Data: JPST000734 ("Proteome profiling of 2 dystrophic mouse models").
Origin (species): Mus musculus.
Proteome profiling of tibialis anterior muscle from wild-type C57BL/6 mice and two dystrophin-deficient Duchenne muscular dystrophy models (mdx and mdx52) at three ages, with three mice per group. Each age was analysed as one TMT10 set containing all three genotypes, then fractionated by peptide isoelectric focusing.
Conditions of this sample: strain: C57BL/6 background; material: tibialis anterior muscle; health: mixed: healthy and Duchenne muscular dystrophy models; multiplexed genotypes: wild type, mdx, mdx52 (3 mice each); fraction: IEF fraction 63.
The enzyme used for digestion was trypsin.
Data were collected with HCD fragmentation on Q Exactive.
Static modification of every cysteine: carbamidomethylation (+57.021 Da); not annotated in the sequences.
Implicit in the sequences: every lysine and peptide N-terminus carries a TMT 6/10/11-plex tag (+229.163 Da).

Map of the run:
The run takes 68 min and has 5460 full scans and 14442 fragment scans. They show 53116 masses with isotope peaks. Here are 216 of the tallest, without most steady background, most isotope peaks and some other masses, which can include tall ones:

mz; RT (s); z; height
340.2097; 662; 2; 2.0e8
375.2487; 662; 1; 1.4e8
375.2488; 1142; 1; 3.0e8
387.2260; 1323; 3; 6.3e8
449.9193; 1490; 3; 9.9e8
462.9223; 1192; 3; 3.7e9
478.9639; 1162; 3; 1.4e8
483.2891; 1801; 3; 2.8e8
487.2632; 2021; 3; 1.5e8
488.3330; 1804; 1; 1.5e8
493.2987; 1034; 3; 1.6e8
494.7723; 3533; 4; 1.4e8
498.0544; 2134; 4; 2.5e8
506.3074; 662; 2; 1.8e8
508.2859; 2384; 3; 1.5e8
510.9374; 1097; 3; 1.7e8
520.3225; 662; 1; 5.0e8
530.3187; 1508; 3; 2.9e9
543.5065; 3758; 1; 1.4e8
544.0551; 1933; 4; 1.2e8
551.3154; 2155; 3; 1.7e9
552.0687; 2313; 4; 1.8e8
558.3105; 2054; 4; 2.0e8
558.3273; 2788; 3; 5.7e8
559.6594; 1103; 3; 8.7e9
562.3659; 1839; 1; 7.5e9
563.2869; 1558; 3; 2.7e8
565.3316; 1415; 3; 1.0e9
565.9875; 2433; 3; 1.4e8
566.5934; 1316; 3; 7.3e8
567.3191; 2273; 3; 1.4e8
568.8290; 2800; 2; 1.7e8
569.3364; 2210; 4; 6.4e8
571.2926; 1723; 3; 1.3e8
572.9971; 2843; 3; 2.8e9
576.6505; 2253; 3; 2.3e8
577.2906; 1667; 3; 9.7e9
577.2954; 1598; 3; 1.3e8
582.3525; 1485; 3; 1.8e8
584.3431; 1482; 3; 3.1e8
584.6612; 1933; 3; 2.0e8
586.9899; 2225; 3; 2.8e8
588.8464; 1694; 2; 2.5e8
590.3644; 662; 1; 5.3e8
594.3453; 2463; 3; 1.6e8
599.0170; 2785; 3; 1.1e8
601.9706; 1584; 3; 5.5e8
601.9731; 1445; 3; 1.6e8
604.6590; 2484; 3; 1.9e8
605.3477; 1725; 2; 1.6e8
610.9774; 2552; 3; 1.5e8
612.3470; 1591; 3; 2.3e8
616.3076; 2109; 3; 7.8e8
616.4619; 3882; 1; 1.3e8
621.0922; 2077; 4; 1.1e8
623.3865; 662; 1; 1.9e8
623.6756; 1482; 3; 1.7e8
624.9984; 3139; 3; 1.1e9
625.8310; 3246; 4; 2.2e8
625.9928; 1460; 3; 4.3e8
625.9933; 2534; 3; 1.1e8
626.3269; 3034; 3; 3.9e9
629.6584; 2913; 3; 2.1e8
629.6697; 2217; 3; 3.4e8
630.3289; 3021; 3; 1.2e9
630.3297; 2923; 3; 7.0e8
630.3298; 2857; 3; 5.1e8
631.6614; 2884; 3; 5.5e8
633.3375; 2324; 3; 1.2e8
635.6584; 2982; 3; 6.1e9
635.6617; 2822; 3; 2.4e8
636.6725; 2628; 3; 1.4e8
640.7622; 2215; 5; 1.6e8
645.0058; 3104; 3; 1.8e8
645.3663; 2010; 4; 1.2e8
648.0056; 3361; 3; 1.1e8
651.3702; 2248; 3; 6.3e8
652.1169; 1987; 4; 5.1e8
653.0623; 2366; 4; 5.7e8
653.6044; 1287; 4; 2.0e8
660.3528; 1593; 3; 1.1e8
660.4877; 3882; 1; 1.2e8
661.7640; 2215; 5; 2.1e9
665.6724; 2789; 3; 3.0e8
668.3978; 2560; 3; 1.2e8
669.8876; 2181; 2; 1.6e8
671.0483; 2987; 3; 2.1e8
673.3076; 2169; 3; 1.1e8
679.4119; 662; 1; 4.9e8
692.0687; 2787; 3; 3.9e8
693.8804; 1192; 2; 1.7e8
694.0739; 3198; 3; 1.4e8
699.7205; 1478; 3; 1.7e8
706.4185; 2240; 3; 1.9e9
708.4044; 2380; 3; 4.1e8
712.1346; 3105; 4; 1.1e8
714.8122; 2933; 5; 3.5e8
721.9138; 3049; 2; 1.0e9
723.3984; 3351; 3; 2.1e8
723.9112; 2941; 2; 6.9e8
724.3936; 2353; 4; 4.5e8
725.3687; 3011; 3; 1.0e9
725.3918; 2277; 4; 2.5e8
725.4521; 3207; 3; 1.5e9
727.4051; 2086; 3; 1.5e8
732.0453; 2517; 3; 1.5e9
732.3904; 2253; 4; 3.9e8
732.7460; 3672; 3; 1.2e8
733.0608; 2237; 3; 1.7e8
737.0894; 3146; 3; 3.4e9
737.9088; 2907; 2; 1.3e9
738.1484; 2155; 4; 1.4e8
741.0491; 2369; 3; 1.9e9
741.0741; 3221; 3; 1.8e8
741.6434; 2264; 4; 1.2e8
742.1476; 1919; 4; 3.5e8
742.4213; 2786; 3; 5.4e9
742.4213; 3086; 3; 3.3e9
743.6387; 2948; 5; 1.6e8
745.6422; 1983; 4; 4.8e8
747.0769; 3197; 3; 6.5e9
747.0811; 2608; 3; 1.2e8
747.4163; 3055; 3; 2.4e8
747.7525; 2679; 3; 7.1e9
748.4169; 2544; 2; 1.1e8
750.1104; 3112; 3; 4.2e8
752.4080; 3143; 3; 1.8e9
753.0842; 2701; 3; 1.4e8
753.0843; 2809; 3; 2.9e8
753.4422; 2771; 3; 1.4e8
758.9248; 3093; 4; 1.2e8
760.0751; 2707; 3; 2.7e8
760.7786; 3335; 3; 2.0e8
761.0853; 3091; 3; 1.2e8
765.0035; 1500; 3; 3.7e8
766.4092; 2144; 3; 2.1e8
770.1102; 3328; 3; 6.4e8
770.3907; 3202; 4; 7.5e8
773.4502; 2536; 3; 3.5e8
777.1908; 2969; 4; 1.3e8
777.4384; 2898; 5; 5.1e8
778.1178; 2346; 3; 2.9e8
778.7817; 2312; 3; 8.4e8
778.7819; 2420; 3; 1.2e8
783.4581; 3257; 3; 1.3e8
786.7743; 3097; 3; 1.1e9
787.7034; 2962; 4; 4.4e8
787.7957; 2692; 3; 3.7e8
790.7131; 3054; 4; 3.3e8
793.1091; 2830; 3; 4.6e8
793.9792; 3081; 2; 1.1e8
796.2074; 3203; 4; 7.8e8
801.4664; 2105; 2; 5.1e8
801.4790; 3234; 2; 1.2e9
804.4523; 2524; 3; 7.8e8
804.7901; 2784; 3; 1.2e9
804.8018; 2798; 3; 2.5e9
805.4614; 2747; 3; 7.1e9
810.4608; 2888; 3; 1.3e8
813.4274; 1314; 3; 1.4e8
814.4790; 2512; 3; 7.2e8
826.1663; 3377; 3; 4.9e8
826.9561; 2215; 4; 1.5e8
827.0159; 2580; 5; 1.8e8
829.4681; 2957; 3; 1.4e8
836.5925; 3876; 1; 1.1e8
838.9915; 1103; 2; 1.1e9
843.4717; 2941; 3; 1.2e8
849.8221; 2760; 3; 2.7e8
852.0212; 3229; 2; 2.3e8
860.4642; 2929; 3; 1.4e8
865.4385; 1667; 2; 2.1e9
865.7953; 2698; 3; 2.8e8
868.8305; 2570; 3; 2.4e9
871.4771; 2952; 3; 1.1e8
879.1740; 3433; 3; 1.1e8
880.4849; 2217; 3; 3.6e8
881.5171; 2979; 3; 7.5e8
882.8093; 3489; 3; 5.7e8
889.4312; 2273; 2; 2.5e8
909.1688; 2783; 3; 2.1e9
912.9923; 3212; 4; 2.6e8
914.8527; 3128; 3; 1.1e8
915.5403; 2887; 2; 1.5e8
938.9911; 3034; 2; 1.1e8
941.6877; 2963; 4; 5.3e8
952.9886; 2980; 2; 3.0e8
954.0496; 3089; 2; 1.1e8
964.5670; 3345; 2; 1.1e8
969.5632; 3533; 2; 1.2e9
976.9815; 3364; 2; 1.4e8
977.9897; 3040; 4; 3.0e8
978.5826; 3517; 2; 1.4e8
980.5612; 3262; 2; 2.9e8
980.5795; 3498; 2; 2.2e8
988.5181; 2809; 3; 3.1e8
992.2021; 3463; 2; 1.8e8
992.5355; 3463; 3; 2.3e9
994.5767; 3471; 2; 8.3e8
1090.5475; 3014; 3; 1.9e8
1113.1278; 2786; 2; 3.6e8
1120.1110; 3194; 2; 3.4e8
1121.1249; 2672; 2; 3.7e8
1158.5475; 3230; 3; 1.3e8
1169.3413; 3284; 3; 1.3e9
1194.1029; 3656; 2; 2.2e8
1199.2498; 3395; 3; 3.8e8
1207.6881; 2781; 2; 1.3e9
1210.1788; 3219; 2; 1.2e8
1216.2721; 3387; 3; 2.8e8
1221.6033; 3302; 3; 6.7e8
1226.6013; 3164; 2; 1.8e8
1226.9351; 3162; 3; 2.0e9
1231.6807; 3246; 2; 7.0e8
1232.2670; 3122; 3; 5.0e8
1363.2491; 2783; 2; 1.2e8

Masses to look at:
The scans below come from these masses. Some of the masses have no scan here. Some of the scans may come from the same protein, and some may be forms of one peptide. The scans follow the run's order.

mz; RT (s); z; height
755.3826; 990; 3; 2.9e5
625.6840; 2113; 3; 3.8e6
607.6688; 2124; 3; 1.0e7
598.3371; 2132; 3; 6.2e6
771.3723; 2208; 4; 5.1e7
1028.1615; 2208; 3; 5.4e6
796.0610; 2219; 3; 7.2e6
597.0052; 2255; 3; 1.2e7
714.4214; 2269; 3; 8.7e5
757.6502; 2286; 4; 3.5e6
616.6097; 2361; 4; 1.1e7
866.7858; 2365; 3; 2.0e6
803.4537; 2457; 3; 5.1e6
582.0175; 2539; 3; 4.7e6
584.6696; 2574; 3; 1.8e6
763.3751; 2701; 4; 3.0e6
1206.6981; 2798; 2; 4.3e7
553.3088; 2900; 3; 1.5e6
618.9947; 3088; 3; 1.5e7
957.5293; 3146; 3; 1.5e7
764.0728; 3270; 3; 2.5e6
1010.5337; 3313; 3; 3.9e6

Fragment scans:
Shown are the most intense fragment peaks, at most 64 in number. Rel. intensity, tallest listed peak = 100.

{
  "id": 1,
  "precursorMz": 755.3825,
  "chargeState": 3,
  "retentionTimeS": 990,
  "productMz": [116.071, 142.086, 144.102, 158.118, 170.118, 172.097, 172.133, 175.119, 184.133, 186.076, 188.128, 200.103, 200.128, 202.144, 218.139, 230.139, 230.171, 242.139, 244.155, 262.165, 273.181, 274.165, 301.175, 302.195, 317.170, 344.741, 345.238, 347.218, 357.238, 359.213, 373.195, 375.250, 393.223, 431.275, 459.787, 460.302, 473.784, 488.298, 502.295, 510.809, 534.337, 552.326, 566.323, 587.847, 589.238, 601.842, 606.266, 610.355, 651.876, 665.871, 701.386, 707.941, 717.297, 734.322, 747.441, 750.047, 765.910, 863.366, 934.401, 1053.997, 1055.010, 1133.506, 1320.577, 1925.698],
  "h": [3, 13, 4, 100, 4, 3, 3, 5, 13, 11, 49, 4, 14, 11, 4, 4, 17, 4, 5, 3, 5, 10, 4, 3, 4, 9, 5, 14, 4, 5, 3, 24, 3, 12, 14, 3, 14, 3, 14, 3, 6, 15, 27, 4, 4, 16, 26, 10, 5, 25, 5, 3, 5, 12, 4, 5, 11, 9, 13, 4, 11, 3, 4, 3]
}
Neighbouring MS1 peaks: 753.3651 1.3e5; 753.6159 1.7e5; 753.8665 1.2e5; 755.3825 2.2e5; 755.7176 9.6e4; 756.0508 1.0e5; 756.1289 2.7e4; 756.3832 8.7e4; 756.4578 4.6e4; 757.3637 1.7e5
Fragment matches:
y1+: 175.119
cleaved tag: 230.171
b1+: 359.213
b4++: 473.784
b5++: 502.295
b6++: 566.323
y5-NH3+: 589.238
b7++: 601.842
y5+: 606.266
b8++: 665.871
b9++: 701.386
y6-NH3+: 717.297
y6+: 734.322
b10++: 765.910
y7+: 863.366
y8+: 934.401
y10+: 1133.506
Top hit: EKTEGQAQAEQPSCSR
Confidence: 99%
From: RNA-binding motif protein, X-linked 2 (Rbmx2, Q8R0F5)

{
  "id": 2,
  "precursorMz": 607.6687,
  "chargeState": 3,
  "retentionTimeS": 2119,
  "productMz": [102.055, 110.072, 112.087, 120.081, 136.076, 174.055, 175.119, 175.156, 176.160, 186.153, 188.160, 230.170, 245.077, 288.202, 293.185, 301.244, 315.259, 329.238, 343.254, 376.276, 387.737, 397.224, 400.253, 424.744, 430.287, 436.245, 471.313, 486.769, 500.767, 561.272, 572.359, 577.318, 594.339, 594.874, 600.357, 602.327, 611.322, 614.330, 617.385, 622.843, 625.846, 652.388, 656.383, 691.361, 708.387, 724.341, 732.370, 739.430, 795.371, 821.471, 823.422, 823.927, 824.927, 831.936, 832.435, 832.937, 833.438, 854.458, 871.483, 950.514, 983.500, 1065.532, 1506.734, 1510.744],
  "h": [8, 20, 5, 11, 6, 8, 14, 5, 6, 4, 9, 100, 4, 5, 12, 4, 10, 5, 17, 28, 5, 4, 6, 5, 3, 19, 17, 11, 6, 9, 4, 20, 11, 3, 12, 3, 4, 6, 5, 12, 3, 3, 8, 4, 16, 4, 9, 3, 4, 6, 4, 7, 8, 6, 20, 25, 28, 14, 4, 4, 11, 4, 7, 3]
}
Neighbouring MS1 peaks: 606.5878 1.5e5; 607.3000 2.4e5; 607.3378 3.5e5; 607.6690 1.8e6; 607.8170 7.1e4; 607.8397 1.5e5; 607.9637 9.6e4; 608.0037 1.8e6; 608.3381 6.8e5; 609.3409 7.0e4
Fragment matches:
immonium E: 102.055
immonium R-NH3: 112.087
cleaved tag: 230.170
a1+: 315.259
b1+: 343.254
y1+: 376.276
b5++: 436.245
b2+: 471.313
b6++: 500.767
a3+: 572.359
y2-NH3+: 577.318
y2+: 594.339
b3+: 600.357
y7++: 611.322
b8++: 614.330
y3-NH3+: 691.361
y3+: 708.387
b4-NH3+: 739.430
y4+: 821.471
b5-NH3+: 854.458
b5+: 871.483
y5+: 950.514
b6-NH3+: 983.500
y6+: 1065.532
Top hit: IQERDELNW(diox)K
Confidence: 90%
From: Alpha-2-macroglobulin receptor-associated protein (Lrpap1, P55302)

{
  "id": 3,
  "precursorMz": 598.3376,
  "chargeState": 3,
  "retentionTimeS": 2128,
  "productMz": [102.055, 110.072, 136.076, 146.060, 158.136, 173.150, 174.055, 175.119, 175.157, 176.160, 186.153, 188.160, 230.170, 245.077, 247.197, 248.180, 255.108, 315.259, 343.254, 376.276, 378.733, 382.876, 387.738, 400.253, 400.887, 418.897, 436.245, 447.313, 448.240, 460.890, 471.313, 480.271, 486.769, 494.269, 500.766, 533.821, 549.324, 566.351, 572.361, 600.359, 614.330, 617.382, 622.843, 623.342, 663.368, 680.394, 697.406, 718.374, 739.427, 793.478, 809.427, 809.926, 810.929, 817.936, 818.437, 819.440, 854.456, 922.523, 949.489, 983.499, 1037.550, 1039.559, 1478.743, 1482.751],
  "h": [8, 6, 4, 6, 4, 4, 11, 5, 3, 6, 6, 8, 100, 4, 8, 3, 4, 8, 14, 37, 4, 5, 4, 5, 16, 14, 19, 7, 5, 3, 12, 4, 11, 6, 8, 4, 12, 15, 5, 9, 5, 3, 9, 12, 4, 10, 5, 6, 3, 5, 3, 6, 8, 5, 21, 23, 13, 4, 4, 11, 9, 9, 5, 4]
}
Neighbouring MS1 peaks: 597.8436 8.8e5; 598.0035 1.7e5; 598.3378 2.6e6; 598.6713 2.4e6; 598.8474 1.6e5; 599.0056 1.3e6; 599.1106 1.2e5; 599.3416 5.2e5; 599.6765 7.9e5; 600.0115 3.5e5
Relative to scan 2, the neutral mass is about 27.99 Da lighter. Recurring here: that scan's b1+, b2+, b3+, b5++, b6++, b8++ and y1+. Moved by the same mass: that scan's y2+ to 566.351, y3+ to 680.394, y4+ to 793.478, y5+ to 922.523, y6+ to 1037.550.
Fragment matches:
immonium E: 102.055
cleaved tag: 230.170
a1+: 315.259
b1+: 343.254
y1+: 376.276
b4++: 378.733
b5++: 436.245
b2+: 471.313
b6++: 500.766
y2-NH3+: 549.324
y2+: 566.351
a3+: 572.361
b3+: 600.359
b8++: 614.330
y3-NH3+: 663.368
y3+: 680.394
b4-NH3+: 739.427
y4+: 793.478
b5-NH3+: 854.456
y5+: 922.523
b6-NH3+: 983.499
y6+: 1037.550
Top hit: IQERDELNW(kyn)K
Confidence: 90%
From: Alpha-2-macroglobulin receptor-associated protein (Lrpap1, P55302)

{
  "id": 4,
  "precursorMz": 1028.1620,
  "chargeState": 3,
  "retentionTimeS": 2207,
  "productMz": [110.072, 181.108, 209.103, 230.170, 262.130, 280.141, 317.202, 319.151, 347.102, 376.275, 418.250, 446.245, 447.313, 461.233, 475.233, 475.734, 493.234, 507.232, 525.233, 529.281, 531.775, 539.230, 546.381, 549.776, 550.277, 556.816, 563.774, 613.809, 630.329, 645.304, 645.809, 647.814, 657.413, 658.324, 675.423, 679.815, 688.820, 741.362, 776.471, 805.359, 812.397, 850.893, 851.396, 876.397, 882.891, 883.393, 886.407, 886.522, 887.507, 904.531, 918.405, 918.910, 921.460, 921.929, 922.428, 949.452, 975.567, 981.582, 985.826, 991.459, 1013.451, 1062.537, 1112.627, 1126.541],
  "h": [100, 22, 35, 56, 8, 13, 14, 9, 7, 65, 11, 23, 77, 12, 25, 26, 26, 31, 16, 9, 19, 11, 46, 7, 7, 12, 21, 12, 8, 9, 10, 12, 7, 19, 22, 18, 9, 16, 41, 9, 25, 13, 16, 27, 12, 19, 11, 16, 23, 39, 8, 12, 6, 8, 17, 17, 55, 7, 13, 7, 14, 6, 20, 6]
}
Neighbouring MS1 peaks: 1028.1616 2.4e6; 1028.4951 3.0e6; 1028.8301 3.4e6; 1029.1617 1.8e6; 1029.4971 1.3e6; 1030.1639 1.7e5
Fragment matches:
immonium H: 110.072
int AH-CO: 181.108
int AH: 209.103
cleaved tag: 230.170
int AAH: 280.141
b1+: 317.202
int CDA: 347.102
y1+: 376.275
a2+: 418.250
b2+: 446.245
y2+: 447.313
b3-CH4SO+: 529.281
b7++: 539.230
y3+: 546.381
y8++: 556.816
y4-H2O+: 657.413
b4-CH4SO+: 658.324
y4+: 675.423
y5+: 776.471
b5-CH4SO+: 805.359
b6-CH4SO+: 876.397
y6-H2O+: 886.522
y6-NH3+: 887.507
y6+: 904.531
y7+: 975.567
b7-CH4SO+: 1013.451
y8+: 1112.627
b8-CH4SO+: 1126.541
Top hit: SEM(ox)EM(ox)AHLYSLCDAAHAQTEVAK
Confidence: 99%
From: Mitochondrial import receptor subunit TOM70 (Tomm70, Q9CZW5)

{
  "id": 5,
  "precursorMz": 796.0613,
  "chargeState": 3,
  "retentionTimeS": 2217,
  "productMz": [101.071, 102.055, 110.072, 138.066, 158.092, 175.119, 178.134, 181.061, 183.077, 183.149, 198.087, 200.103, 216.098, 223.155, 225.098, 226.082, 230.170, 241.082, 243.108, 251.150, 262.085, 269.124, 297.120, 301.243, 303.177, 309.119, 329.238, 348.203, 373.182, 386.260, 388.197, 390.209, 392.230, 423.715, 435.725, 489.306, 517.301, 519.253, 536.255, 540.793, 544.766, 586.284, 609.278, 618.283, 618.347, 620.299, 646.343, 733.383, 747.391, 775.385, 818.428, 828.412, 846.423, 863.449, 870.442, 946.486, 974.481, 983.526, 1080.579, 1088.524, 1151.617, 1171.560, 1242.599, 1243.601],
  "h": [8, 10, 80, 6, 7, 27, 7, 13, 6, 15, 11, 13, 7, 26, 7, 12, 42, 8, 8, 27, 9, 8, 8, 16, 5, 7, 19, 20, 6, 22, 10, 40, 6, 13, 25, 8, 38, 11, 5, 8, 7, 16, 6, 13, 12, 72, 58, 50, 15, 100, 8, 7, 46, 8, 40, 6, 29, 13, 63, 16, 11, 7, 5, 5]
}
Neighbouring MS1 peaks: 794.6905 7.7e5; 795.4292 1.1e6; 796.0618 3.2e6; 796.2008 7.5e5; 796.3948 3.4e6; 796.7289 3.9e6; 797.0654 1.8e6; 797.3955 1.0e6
Fragment matches:
immonium Q: 101.071
immonium E: 102.055
immonium H: 110.072
y1-NH3+: 158.092
y1+: 175.119
int SQ-H2O: 198.087
int AQ: 200.103
int SQ: 216.098
int LH-CO: 223.155
cleaved tag: 230.170
int QN: 243.108
int LH: 251.150
int NM(ox): 262.085
a1+: 301.243
y2+: 303.177
b1+: 329.238
int PLH: 348.203
y3-NH3+: 373.182
b2+: 386.260
y3+: 390.209
y7++: 435.725
a3+: 489.306
b3+: 517.301
y4+: 519.253
y9++: 540.793
a4+: 618.347
y5+: 620.299
b4+: 646.343
y6+: 733.383
a5+: 747.391
b5+: 775.385
a6+: 818.428
b6-H2O+: 828.412
b6+: 846.423
y7+: 870.442
a7+: 946.486
b7+: 974.481
y8+: 983.526
y9+: 1080.579
b8+: 1088.524
y10+: 1151.617
b9-CH4SO+: 1171.560
b10-CH4SO+: 1242.599
b10-CH4SO+ isotope: 1243.601
Top hit: VGMEEAQNM(ox)APLHITESQR
Confidence: 99%
From: Cardiomyopathy-associated protein 5 (Cmya5, Q70KF4)

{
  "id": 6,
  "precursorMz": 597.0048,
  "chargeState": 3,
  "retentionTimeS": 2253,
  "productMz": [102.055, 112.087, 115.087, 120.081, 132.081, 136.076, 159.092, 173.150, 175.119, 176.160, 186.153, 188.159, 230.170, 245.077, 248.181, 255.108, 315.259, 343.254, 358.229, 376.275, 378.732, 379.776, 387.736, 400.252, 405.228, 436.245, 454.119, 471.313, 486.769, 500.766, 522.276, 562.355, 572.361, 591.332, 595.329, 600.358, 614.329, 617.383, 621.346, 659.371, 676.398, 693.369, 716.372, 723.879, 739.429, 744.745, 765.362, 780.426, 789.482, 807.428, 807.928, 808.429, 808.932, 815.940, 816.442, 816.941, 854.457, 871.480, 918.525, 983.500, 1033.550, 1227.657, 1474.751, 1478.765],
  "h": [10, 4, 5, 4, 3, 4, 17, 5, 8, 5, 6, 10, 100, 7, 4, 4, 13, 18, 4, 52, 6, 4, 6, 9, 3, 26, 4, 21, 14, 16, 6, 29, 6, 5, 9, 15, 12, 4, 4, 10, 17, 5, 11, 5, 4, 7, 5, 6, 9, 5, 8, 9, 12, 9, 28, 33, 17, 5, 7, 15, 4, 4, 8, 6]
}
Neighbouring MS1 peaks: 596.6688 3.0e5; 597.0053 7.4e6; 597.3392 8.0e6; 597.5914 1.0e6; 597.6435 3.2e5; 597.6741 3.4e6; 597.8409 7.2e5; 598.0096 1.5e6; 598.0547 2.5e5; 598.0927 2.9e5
Against scan 3, this peptide measures about 4.00 Da lighter. Shared peaks include that scan's b1+, b2+, b3+, b4++, b5++, b6++, b8++ and y1+. Moved by the same mass: that scan's y2+ to 562.355, y3+ to 676.398, y4+ to 789.482, y5+ to 918.525, y6+ to 1033.550.
Fragment matches:
immonium E: 102.055
immonium R-NH3: 112.087
immonium W: 159.092
cleaved tag: 230.170
int DE: 245.077
a1+: 315.259
b1+: 343.254
y1+: 376.275
b4++: 378.732
b5++: 436.245
b2+: 471.313
b6++: 500.766
y2+: 562.355
a3+: 572.361
prec-NH3+++: 591.332
y7++: 595.329
b3+: 600.358
b8++: 614.329
y3-NH3+: 659.371
y3+: 676.398
y9++: 723.879
b4-NH3+: 739.429
y4+: 789.482
b5-NH3+: 854.457
b5+: 871.480
y5+: 918.525
b6-NH3+: 983.500
y6+: 1033.550
b8+: 1227.657
Top hit: IQERDELNWK
Confidence: 99%
From: Alpha-2-macroglobulin receptor-associated protein (Lrpap1, P55302)

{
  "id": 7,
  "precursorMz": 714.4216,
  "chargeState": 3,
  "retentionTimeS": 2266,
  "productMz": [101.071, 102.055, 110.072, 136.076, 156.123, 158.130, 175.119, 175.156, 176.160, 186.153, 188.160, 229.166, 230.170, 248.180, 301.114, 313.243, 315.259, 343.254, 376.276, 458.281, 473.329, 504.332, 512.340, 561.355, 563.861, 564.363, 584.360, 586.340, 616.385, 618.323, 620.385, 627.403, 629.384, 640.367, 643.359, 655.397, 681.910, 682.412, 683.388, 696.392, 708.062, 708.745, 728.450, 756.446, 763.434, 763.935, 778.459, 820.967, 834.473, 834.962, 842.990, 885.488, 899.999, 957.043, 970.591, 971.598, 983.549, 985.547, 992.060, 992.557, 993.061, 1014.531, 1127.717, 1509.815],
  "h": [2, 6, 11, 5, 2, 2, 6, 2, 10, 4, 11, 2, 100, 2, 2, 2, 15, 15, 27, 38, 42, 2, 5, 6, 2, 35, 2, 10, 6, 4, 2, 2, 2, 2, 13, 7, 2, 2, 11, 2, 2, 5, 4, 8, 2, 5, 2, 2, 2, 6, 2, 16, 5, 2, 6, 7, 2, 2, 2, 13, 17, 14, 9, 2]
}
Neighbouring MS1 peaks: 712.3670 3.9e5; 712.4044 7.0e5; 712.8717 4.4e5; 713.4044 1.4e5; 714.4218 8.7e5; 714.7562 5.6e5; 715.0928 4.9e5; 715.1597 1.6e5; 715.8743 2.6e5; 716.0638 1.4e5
Fragment matches:
immonium Q: 101.071
immonium E: 102.055
cleaved tag: 230.170
int DQG: 301.114
a1+: 315.259
b1+: 343.254
y1+: 376.276
b2+: 458.281
y2+: 473.329
int PGK: 512.340
y6++: 564.363
b3+: 586.340
y3+: 616.385
b4+: 643.359
int PGKE(me): 655.397
prec-NH3+++: 708.745
a5+: 728.450
b5+: 756.446
b10++: 763.434
y10++: 778.459
b11++: 834.962
b6+: 885.488
y12++: 899.999
b7+: 1014.531
y6+: 1127.717
Top hit: IDQGLEEPGKE(me)PK
Confidence: 90%
From: Nestin (Nes, Q6P5H2)

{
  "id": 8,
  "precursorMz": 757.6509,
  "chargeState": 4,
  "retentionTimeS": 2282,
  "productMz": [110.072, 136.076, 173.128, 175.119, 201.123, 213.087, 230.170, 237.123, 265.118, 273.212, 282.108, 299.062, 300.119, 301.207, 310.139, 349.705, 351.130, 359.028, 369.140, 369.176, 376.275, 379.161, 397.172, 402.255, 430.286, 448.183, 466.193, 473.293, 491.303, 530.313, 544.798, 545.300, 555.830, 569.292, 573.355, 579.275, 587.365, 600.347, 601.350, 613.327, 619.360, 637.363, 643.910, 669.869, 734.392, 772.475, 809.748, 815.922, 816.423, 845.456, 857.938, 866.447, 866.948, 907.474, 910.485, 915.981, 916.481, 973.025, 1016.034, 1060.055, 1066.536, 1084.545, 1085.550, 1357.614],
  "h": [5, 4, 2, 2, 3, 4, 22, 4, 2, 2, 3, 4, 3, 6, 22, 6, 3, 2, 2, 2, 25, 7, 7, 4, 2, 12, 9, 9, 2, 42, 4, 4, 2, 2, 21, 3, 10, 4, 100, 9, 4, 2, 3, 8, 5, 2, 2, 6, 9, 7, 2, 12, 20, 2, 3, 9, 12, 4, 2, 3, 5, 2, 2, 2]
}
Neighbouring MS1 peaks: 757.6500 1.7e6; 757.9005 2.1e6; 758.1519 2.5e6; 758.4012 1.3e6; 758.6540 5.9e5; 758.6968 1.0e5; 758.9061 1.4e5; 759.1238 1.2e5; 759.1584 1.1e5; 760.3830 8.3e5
Fragment matches:
immonium H: 110.072
immonium Y: 136.076
int SL-CO: 173.128
int SL: 201.123
int PD: 213.087
cleaved tag: 230.170
int TY-CO: 237.123
int TY: 265.118
a1+: 273.212
int PDS-H2O: 282.108
int PDS: 300.119
b1+: 301.207
int PPD: 310.139
y1+: 376.275
int PPDS: 397.172
b2+: 402.255
b3+: 473.293
y2+: 491.303
b4+: 530.313
y7++: 544.798
y7++ isotope: 545.300
a5+: 573.355
b5+: 601.350
y8++: 613.327
y3+: 619.360
y9++: 669.869
y10++: 734.392
y19+++: 809.748
y11++: 815.922
y11++ isotope: 816.423
y5+: 845.456
y12-NH3++: 857.938
y12++: 866.447
y12++ isotope: 866.948
y13-NH3++: 907.474
b8+: 910.485
y13++: 915.981
y13++ isotope: 916.481
y15++: 1016.034
b10-H2O+: 1066.536
b10+: 1084.545
b10+ isotope: 1085.550
Top hit: ATAGAPPDSSLVTYELHSRPEQDK
Confidence: 99%
From: Dynactin subunit 2 (Dctn2, Q99KJ8)

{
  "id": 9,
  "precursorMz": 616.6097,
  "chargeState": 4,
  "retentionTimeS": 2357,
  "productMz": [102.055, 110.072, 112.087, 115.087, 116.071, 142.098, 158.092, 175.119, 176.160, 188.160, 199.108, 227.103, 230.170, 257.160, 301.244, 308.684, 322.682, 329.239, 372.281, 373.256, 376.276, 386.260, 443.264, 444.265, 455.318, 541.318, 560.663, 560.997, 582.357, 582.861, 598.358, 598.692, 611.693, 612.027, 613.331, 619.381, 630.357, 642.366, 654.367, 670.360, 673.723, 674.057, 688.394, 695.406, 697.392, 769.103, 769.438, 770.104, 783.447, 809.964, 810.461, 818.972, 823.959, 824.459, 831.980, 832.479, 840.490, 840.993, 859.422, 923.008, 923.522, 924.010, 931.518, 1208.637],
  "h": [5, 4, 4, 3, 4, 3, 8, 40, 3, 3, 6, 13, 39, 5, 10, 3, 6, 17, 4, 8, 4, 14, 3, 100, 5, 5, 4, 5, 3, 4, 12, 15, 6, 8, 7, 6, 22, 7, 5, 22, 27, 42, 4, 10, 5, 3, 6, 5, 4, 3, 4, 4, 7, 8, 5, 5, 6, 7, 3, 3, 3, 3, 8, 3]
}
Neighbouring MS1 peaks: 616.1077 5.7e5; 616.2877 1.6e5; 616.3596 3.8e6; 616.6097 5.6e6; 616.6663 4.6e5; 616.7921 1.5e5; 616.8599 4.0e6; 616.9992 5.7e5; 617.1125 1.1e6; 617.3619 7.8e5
Fragment matches:
immonium E: 102.055
immonium R-NH3: 112.087
y1-NH3+: 158.092
y1+: 175.119
int PE-CO: 199.108
int PE: 227.103
cleaved tag: 230.170
y2-NH3+: 257.160
a1+: 301.244
b1+: 329.239
y3+: 373.256
b2+: 444.265
int PK: 455.318
b3+: 541.318
y12+++: 560.663
y12+++ isotope: 560.997
y13+++: 598.358
y13+++ isotope: 598.692
b12+++: 611.693
b12+++ isotope: 612.027
y10++: 613.331
b7++: 619.381
y5+: 630.357
a4+: 642.366
b4+: 670.360
y15+++: 673.723
y15+++ isotope: 674.057
b14+++: 697.392
b5+: 783.447
y12-NH3++: 831.980
y12-NH3++ isotope: 832.479
y12++: 840.490
y12++ isotope: 840.993
y7+: 859.422
y10-NH3+: 1208.637
Top hit: VDPELPKPLRNDQEVVR as its M+1 isotope
Confidence: 99%
From: Nestin (Nes, Q6P5H2)

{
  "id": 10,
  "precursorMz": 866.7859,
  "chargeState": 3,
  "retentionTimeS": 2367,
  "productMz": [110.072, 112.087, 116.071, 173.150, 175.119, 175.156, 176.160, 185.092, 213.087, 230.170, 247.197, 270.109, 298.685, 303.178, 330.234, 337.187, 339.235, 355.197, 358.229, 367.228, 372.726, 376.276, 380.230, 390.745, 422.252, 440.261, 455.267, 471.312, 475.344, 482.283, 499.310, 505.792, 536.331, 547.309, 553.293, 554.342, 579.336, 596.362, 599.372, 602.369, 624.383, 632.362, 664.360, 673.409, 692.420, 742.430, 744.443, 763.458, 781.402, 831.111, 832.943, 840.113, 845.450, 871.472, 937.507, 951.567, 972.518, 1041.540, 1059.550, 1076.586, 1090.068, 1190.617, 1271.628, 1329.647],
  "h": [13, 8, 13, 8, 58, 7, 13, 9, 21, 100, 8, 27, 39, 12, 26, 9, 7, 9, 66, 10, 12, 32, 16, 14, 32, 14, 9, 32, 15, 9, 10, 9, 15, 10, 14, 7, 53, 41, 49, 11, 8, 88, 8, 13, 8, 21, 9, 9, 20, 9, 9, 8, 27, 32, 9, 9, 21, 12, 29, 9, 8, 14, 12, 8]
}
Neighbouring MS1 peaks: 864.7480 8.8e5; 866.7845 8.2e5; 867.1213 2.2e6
Fragment matches:
immonium R-NH3: 112.087
y1+: 175.119
int SP: 185.092
int PD: 213.087
cleaved tag: 230.170
int PDG: 270.109
y5++: 298.685
a1+: 330.234
b1+: 358.229
y7++: 390.745
int PPAR: 422.252
y8++: 455.267
b2+: 471.312
y4-NH3+: 482.283
y4+: 499.310
y9++: 505.792
y5-NH3+: 579.336
y5+: 596.362
b3+: 599.372
y12-CH4SO++: 632.362
y12++: 664.360
y6-NH3+: 692.420
b4+: 742.430
y7-NH3+: 763.458
prec-CH4SO+++: 845.450
b5+: 871.472
b6+: 972.518
b7-H2O+: 1041.540
b7+: 1059.550
b9+: 1271.628
Top hit: QLQE(me)ETSPDGIM(ox)TEALPPARR
Confidence: 90%
From: NADH dehydrogenase [ubiquinone] 1 beta subcomplex subunit 9 (Ndufb9, Q9CQJ8)

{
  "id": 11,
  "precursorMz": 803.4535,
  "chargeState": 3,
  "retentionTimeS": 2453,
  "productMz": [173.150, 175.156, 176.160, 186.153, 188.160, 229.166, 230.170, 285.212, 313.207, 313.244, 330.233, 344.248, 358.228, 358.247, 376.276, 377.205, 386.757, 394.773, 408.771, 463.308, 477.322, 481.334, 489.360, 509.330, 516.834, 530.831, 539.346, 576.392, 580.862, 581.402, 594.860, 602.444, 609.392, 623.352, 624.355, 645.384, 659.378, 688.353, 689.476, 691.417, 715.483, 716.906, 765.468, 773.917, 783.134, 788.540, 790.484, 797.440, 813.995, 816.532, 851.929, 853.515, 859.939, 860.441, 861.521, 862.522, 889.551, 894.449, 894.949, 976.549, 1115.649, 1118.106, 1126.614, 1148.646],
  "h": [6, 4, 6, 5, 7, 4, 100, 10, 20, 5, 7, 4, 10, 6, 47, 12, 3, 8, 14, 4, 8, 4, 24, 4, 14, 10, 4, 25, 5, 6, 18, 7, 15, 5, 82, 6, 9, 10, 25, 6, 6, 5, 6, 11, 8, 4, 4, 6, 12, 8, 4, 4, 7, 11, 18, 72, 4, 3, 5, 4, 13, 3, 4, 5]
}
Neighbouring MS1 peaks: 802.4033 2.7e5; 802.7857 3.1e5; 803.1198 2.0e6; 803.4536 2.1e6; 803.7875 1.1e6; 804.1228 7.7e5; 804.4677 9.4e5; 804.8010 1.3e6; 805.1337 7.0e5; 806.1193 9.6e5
Fragment matches:
cleaved tag: 230.170
a1+: 330.233
b1+: 358.228
b2++: 358.247
y1+: 376.276
b3++: 408.771
y2+: 489.360
b5++: 530.831
b6++: 594.860
y3+: 602.444
b7++: 659.378
y4+: 689.476
b2+: 715.483
b9++: 773.917
a3+: 788.540
prec-NH3+++: 797.440
b3+: 816.532
b11++: 859.939
b11++ isotope: 860.441
y6+: 861.521
y6+ isotope: 862.522
b12-H2O++: 894.449
b12-NH3++: 894.949
y7+: 976.549
Top hit: QKTPFQENDGDSLLK as its M+1 isotope
Confidence: 99%
From: LIM and calponin homology domains-containing protein 1 (Limch1, Q3UH68)

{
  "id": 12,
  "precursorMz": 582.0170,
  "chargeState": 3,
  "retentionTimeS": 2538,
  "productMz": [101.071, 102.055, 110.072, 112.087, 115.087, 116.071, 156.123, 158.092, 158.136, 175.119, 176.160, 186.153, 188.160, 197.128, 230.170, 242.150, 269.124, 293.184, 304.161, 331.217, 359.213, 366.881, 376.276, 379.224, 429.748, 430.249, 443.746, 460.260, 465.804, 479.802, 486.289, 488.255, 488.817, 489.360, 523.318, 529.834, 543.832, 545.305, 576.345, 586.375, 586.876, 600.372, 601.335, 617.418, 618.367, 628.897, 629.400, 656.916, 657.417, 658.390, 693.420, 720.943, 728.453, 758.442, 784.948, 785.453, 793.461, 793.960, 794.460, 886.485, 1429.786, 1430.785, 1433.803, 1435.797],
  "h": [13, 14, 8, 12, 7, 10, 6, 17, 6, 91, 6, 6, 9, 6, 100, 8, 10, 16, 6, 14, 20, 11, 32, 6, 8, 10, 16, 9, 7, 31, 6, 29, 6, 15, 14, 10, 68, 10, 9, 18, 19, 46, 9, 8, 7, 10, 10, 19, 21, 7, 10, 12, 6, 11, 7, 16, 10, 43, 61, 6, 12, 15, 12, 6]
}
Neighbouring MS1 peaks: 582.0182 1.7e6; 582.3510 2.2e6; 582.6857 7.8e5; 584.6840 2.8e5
Fragment matches:
immonium Q: 101.071
immonium E: 102.055
immonium R-NH3: 112.087
y1-NH3+: 158.092
y1+: 175.119
cleaved tag: 230.170
int QI: 242.150
y2+: 304.161
a1+: 331.217
b1+: 359.213
a2+: 460.260
b4++: 479.802
b2+: 488.255
b5++: 543.832
y4+: 545.305
prec-NH3+++: 576.345
b6++: 600.372
b3+: 601.335
y8++: 628.897
y8++ isotope: 629.400
b7++: 656.916
b7++ isotope: 657.417
y5+: 658.390
y9++: 693.420
b8++: 720.943
int ELKQ: 728.453
Top hit: EELKQILQER
Confidence: 99%
From: Rab-interacting lysosomal protein (Rilp, Q5ND29)

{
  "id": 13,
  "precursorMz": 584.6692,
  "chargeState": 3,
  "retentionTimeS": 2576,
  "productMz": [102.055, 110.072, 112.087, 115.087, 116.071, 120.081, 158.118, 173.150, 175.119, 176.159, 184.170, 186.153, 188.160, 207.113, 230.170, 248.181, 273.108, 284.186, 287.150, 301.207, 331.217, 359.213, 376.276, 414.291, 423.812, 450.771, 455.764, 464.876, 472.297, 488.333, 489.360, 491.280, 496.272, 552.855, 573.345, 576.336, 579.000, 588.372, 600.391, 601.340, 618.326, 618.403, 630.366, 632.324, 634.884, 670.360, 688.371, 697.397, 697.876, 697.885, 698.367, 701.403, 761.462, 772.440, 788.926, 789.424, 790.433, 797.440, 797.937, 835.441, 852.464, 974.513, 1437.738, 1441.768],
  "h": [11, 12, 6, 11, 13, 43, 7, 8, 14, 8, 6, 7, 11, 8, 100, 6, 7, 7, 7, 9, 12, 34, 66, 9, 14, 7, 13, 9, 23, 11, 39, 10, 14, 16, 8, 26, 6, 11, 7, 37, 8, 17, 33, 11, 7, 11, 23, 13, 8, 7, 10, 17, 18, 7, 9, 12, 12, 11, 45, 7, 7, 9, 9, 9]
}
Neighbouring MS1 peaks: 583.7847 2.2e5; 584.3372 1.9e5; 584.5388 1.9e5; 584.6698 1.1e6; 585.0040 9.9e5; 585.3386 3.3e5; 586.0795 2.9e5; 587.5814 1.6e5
Fragment matches:
immonium E: 102.055
immonium R-NH3: 112.087
immonium F: 120.081
cleaved tag: 230.170
int E(me)E: 273.108
a1+: 331.217
b1+: 359.213
y1+: 376.276
y5-NH3++: 450.771
b2+: 472.297
y2+: 489.360
b6++: 496.272
a3+: 573.345
y7++: 576.336
prec-NH3+++: 579.000
y3-H2O+: 600.391
b3+: 601.340
y3+: 618.403
b8++: 632.324
b4-H2O+: 670.360
b4+: 688.371
y9++: 697.397
y4+: 761.462
b5+: 835.441
b6-NH3+: 974.513
Top hit: ELESFRE(me)ELK
Confidence: 90%
From: Alpha-2-macroglobulin receptor-associated protein (Lrpap1, P55302)

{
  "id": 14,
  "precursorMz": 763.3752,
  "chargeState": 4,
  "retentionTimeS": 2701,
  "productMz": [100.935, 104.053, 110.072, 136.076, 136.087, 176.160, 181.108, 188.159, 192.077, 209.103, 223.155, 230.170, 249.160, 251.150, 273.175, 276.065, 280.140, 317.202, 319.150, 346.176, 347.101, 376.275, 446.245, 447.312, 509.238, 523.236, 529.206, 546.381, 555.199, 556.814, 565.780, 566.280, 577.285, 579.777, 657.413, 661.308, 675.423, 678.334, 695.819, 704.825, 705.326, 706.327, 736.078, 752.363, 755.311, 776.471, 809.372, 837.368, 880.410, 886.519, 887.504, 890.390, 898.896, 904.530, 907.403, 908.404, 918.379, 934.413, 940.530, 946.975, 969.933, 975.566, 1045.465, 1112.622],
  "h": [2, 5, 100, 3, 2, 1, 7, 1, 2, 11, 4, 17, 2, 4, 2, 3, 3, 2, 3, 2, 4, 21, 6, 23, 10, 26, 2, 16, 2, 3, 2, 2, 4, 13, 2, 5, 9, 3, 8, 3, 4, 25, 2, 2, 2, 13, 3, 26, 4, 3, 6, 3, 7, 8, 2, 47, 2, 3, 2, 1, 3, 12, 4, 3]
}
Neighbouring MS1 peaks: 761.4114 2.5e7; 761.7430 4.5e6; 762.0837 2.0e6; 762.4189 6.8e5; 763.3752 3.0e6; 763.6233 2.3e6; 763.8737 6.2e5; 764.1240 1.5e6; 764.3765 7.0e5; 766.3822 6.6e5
Compared with scan 4, this peptide measures about 31.99 Da lighter. Recurring here: that scan's y2+, y3+, y4+, y5+, y6+, y7+, y8+ and y8++. Shifted by that mass, divided by the ion's charge: that scan's b7++ to 523.236.
Fragment matches:
immonium M: 104.053
immonium H: 110.072
immonium Y: 136.076
int AH-CO: 181.108
int AH: 209.103
int HL-CO: 223.155
cleaved tag: 230.170
int HL: 251.150
int CD: 276.065
int AAH: 280.140
b1+: 317.202
int CDA: 347.101
y1+: 376.275
b2+: 446.245
y2+: 447.312
b7++: 523.236
y3+: 546.381
y8++: 556.814
b3+: 577.285
b8++: 579.777
y4-H2O+: 657.413
b9++: 661.308
y4+: 675.423
a4+: 678.334
b10-H2O++: 695.819
b10++: 704.825
b10++ isotope: 705.326
b4+: 706.327
b11-H2O++: 752.363
y5+: 776.471
a5+: 809.372
b5+: 837.368
a6+: 880.410
y6-H2O+: 886.519
y6-NH3+: 887.504
b6-H2O+: 890.390
b13++: 898.896
y6+: 904.530
b6+: 908.404
b14++: 934.413
y15++: 946.975
b15++: 969.933
y7+: 975.566
b7+: 1045.465
y8+: 1112.622
Top hit: SEMEMAHLYSLCDAAHAQTEVAK
Confidence: 99%
From: Mitochondrial import receptor subunit TOM70 (Tomm70, Q9CZW5)

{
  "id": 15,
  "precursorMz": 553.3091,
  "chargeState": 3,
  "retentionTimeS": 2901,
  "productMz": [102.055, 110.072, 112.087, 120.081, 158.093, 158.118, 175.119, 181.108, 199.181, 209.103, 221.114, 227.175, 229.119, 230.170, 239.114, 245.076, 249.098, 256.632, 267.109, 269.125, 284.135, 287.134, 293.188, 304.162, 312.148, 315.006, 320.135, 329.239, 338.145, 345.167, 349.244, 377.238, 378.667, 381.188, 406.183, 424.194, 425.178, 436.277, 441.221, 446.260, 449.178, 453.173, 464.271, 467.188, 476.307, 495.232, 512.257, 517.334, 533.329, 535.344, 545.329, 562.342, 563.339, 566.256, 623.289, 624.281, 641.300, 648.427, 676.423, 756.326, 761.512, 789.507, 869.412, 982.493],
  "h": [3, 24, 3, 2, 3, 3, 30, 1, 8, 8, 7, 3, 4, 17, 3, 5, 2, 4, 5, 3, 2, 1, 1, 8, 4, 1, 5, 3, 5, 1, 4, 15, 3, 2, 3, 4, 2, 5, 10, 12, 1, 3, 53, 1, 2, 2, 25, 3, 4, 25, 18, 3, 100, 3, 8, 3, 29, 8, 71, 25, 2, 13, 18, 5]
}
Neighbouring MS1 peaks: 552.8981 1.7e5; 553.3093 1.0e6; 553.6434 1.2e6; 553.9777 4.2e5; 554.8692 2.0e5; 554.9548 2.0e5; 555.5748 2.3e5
Fragment matches:
immonium E: 102.055
immonium H: 110.072
immonium R-NH3: 112.087
immonium F: 120.081
y1-NH3+: 158.093
y1+: 175.119
int AH-CO: 181.108
int II-CO: 199.181
int AH: 209.103
y3++: 221.114
int II: 227.175
int LD: 229.119
cleaved tag: 230.170
int HE-CO: 239.114
int DE: 245.076
int HE-H2O: 249.098
y4++: 256.632
int HE: 267.109
y2-NH3+: 287.134
y2+: 304.162
y5-H2O++: 312.148
int EAH-H2O: 320.135
int EAH: 338.145
a1+: 349.244
b1+: 377.238
y6++: 378.667
y3-NH3+: 424.194
a2+: 436.277
y3+: 441.221
b2-H2O+: 446.260
int DEAH: 453.173
b2+: 464.271
int EAHE: 467.188
y4-NH3+: 495.232
y4+: 512.257
a3+: 535.344
b3-H2O+: 545.329
b3+: 563.339
y5-H2O+: 623.289
y5+: 641.300
a4+: 648.427
b4+: 676.423
y6+: 756.326
a5+: 761.512
b5+: 789.507
y7+: 869.412
y8+: 982.493
Top hit: FSVIILDEAHER
Confidence: 99%
From: Probable ATP-dependent RNA helicase DHX40 (Dhx40, Q6PE54)

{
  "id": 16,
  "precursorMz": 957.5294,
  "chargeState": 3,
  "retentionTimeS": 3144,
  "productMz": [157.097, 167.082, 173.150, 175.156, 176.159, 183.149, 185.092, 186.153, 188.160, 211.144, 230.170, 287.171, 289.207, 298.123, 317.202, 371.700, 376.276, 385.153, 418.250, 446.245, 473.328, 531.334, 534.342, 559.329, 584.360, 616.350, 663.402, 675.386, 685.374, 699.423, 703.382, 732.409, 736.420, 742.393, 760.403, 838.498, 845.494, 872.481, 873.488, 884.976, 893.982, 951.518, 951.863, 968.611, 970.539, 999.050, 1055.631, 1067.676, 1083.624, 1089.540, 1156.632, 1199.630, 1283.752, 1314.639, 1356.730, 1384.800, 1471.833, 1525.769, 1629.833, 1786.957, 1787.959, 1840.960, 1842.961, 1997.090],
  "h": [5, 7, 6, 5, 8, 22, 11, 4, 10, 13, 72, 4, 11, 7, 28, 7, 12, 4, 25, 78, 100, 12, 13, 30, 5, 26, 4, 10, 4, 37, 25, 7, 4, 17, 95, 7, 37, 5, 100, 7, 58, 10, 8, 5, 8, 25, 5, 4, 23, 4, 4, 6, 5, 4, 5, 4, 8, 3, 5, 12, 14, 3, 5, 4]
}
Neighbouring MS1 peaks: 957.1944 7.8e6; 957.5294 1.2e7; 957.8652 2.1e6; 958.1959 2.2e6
Fragment matches:
int PS-CO: 157.097
int PS-H2O: 167.082
int LP-CO: 183.149
int PS: 185.092
int LP: 211.144
cleaved tag: 230.170
a1+: 289.207
b1+: 317.202
y1+: 376.276
a2+: 418.250
b2+: 446.245
y2+: 473.328
a3+: 531.334
y7++: 534.342
b3+: 559.329
y3-H2O+: 584.360
b4+: 616.350
a5+: 675.386
b5-H2O+: 685.374
y4+: 699.423
b5+: 703.382
a6+: 732.409
y11++: 736.420
b6-H2O+: 742.393
b6+: 760.403
y5-NH3+: 838.498
a7+: 845.494
b7+: 873.488
y14-H2O++: 884.976
y14++: 893.982
prec-NH3+++: 951.518
y6+: 968.611
b8+: 970.539
y16++: 999.050
a9+: 1055.631
y7+: 1067.676
b9+: 1083.624
y9+: 1283.752
y10+: 1384.800
y11+: 1471.833
y14+: 1786.957
y14+ isotope: 1787.959
y16+: 1997.090
Top hit: SELGSGLPLPSMSTSEVLRPEPK as its M+1 isotope
Confidence: 99%
From: a variant or close relative of Cardiomyopathy-associated protein 5 (Cmya5, Q70KF4)

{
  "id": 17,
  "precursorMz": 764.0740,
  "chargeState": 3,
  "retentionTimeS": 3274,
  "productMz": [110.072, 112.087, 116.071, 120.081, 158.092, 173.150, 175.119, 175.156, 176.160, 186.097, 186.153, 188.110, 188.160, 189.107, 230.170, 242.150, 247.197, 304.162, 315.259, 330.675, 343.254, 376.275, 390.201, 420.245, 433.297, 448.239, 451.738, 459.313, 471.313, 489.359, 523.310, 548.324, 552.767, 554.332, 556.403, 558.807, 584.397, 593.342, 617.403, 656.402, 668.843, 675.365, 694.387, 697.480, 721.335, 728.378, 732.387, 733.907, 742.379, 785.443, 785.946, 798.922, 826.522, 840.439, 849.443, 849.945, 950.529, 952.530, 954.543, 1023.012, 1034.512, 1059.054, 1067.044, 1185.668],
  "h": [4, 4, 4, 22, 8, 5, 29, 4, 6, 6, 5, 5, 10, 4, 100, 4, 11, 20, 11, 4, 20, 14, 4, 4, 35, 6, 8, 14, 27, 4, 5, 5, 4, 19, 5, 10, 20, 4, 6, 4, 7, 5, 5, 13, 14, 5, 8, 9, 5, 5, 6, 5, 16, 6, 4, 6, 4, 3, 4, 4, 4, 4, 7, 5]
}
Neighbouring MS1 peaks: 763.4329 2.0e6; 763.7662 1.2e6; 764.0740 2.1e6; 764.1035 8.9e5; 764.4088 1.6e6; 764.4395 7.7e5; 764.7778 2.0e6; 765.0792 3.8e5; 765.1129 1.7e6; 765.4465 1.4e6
Fragment matches:
immonium R-NH3: 112.087
immonium F: 120.081
y1-NH3+: 158.092
y1+: 175.119
cleaved tag: 230.170
a1+: 420.245
b1+: 448.239
y5+: 593.342
y9++: 656.402
b7++: 668.843
y6+: 694.387
b4+: 721.335
b8++: 742.379
y11++: 785.443
y11++ isotope: 785.946
b9++: 798.922
b10-H2O++: 840.439
b10++: 849.443
b10++ isotope: 849.945
y8+: 954.543
Top hit: W(diox)GTDEEKFITIFGTR
Confidence: 90%
From: Annexin A5 (Anxa5, P48036)

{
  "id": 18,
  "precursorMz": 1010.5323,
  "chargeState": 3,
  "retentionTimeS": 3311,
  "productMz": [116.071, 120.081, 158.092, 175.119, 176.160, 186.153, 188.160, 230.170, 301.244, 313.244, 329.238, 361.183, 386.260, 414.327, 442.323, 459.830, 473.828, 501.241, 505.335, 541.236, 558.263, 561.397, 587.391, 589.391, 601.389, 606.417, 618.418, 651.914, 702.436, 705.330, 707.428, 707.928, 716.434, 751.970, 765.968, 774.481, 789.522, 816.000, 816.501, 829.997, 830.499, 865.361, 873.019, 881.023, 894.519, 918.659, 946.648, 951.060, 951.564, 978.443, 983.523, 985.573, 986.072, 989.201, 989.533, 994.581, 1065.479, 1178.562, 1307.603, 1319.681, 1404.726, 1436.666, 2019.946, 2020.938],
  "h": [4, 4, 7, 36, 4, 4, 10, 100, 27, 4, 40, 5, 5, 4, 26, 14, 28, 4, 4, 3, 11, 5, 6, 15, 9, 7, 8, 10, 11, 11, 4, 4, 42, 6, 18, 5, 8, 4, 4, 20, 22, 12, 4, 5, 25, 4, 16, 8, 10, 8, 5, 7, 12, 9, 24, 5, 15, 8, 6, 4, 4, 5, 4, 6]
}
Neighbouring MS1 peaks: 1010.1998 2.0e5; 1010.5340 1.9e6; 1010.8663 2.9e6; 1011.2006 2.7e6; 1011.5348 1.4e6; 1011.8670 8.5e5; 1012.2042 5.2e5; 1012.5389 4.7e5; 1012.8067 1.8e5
Fragment matches:
immonium F: 120.081
y1-NH3+: 158.092
y1+: 175.119
cleaved tag: 230.170
a1+: 301.244
b1+: 329.238
y3+: 361.183
a2+: 414.327
b2+: 442.323
b4++: 473.828
y5-CH4SO+: 501.241
int FK: 505.335
y6-CH4SO+: 558.263
a3+: 561.397
b3+: 589.391
b7++: 601.389
int LFK: 618.418
b8++: 651.914
y7-CH4SO+: 705.330
b9-H2O++: 707.428
b9-NH3++: 707.928
b9++: 716.434
b10++: 765.968
b11++: 829.997
b11++ isotope: 830.499
y8-CH4SO+: 865.361
b12++: 894.519
a4+: 918.659
b4+: 946.648
b13++: 951.060
b13++ isotope: 951.564
y9-CH4SO+: 978.443
b14-H2O++: 985.573
b14-NH3++: 986.072
prec-CH4SO+++: 989.201
prec-CH4SO+++ isotope: 989.533
b14++: 994.581
y10-CH4SO+: 1065.479
y11-CH4SO+: 1178.562
y12-CH4SO+: 1307.603
y19-CH4SO+: 2019.946
y19-CH4SO+ isotope: 2020.938
Top hit: VLFKPGTTEVQELSLCFGGM(ox)ADR
Confidence: 99%
From: Xanthine dehydrogenase/oxidase (Xdh, Q00519)

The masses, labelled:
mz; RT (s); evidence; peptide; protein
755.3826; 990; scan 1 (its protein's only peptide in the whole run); EKTEGQAQAEQPSCSR; Rbmx2 (rests on one peptide)
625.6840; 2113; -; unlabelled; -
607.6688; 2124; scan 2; IQERDELNW(diox)K; Lrpap1
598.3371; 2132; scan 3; IQERDELNW(kyn)K; Lrpap1
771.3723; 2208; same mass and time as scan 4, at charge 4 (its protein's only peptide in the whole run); SEM(ox)EM(ox)AHLYSLCDAAHAQTEVAK; Tomm70 (rests on one peptide)
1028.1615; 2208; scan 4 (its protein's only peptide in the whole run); SEM(ox)EM(ox)AHLYSLCDAAHAQTEVAK; Tomm70 (rests on one peptide)
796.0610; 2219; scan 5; VGMEEAQNM(ox)APLHITESQR; Cmya5
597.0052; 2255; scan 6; IQERDELNWK; Lrpap1
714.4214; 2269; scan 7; IDQGLEEPGKE(me)PK; Nes
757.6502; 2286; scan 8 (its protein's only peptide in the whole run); ATAGAPPDSSLVTYELHSRPEQDK; Dctn2 (rests on one peptide)
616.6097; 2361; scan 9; VDPELPKPLRNDQEVVR as its M+1 isotope; Nes
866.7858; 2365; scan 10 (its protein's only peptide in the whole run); QLQE(me)ETSPDGIM(ox)TEALPPARR; Ndufb9 (rests on one peptide)
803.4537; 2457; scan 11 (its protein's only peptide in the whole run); QKTPFQENDGDSLLK as its M+1 isotope; Limch1 (rests on one peptide)
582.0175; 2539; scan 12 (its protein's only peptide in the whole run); EELKQILQER; Rilp (rests on one peptide)
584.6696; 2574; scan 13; ELESFRE(me)ELK; Lrpap1
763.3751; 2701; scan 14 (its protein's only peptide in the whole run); SEMEMAHLYSLCDAAHAQTEVAK; Tomm70 (rests on one peptide)
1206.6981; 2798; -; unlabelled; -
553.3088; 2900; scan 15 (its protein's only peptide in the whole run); FSVIILDEAHER; Dhx40 (rests on one peptide)
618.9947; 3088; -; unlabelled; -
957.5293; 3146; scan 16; SELGSGLPLPSMSTSEVLRPEPK as its M+1 isotope; a variant or close relative of Cmya5
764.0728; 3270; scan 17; W(diox)GTDEEKFITIFGTR; Anxa5
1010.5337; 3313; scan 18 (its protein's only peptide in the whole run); VLFKPGTTEVQELSLCFGGM(ox)ADR; Xdh (rests on one peptide)

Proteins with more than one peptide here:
- Scans 2, 3, 6 and 13: 2 peptides of Alpha-2-macroglobulin receptor-associated protein (Lrpap1, P55302). These scans cover residues 88-97 and 276-285 of its 360 residues.
- Scans 5 and 16: 2 peptides of Cardiomyopathy-associated protein 5 (Cmya5, Q70KF4) or of its close relatives.
- Scans 7 and 9: 2 peptides of Nestin (Nes, Q6P5H2). These scans cover residues 1067-1083 and 1390-1402 of its 1864 residues.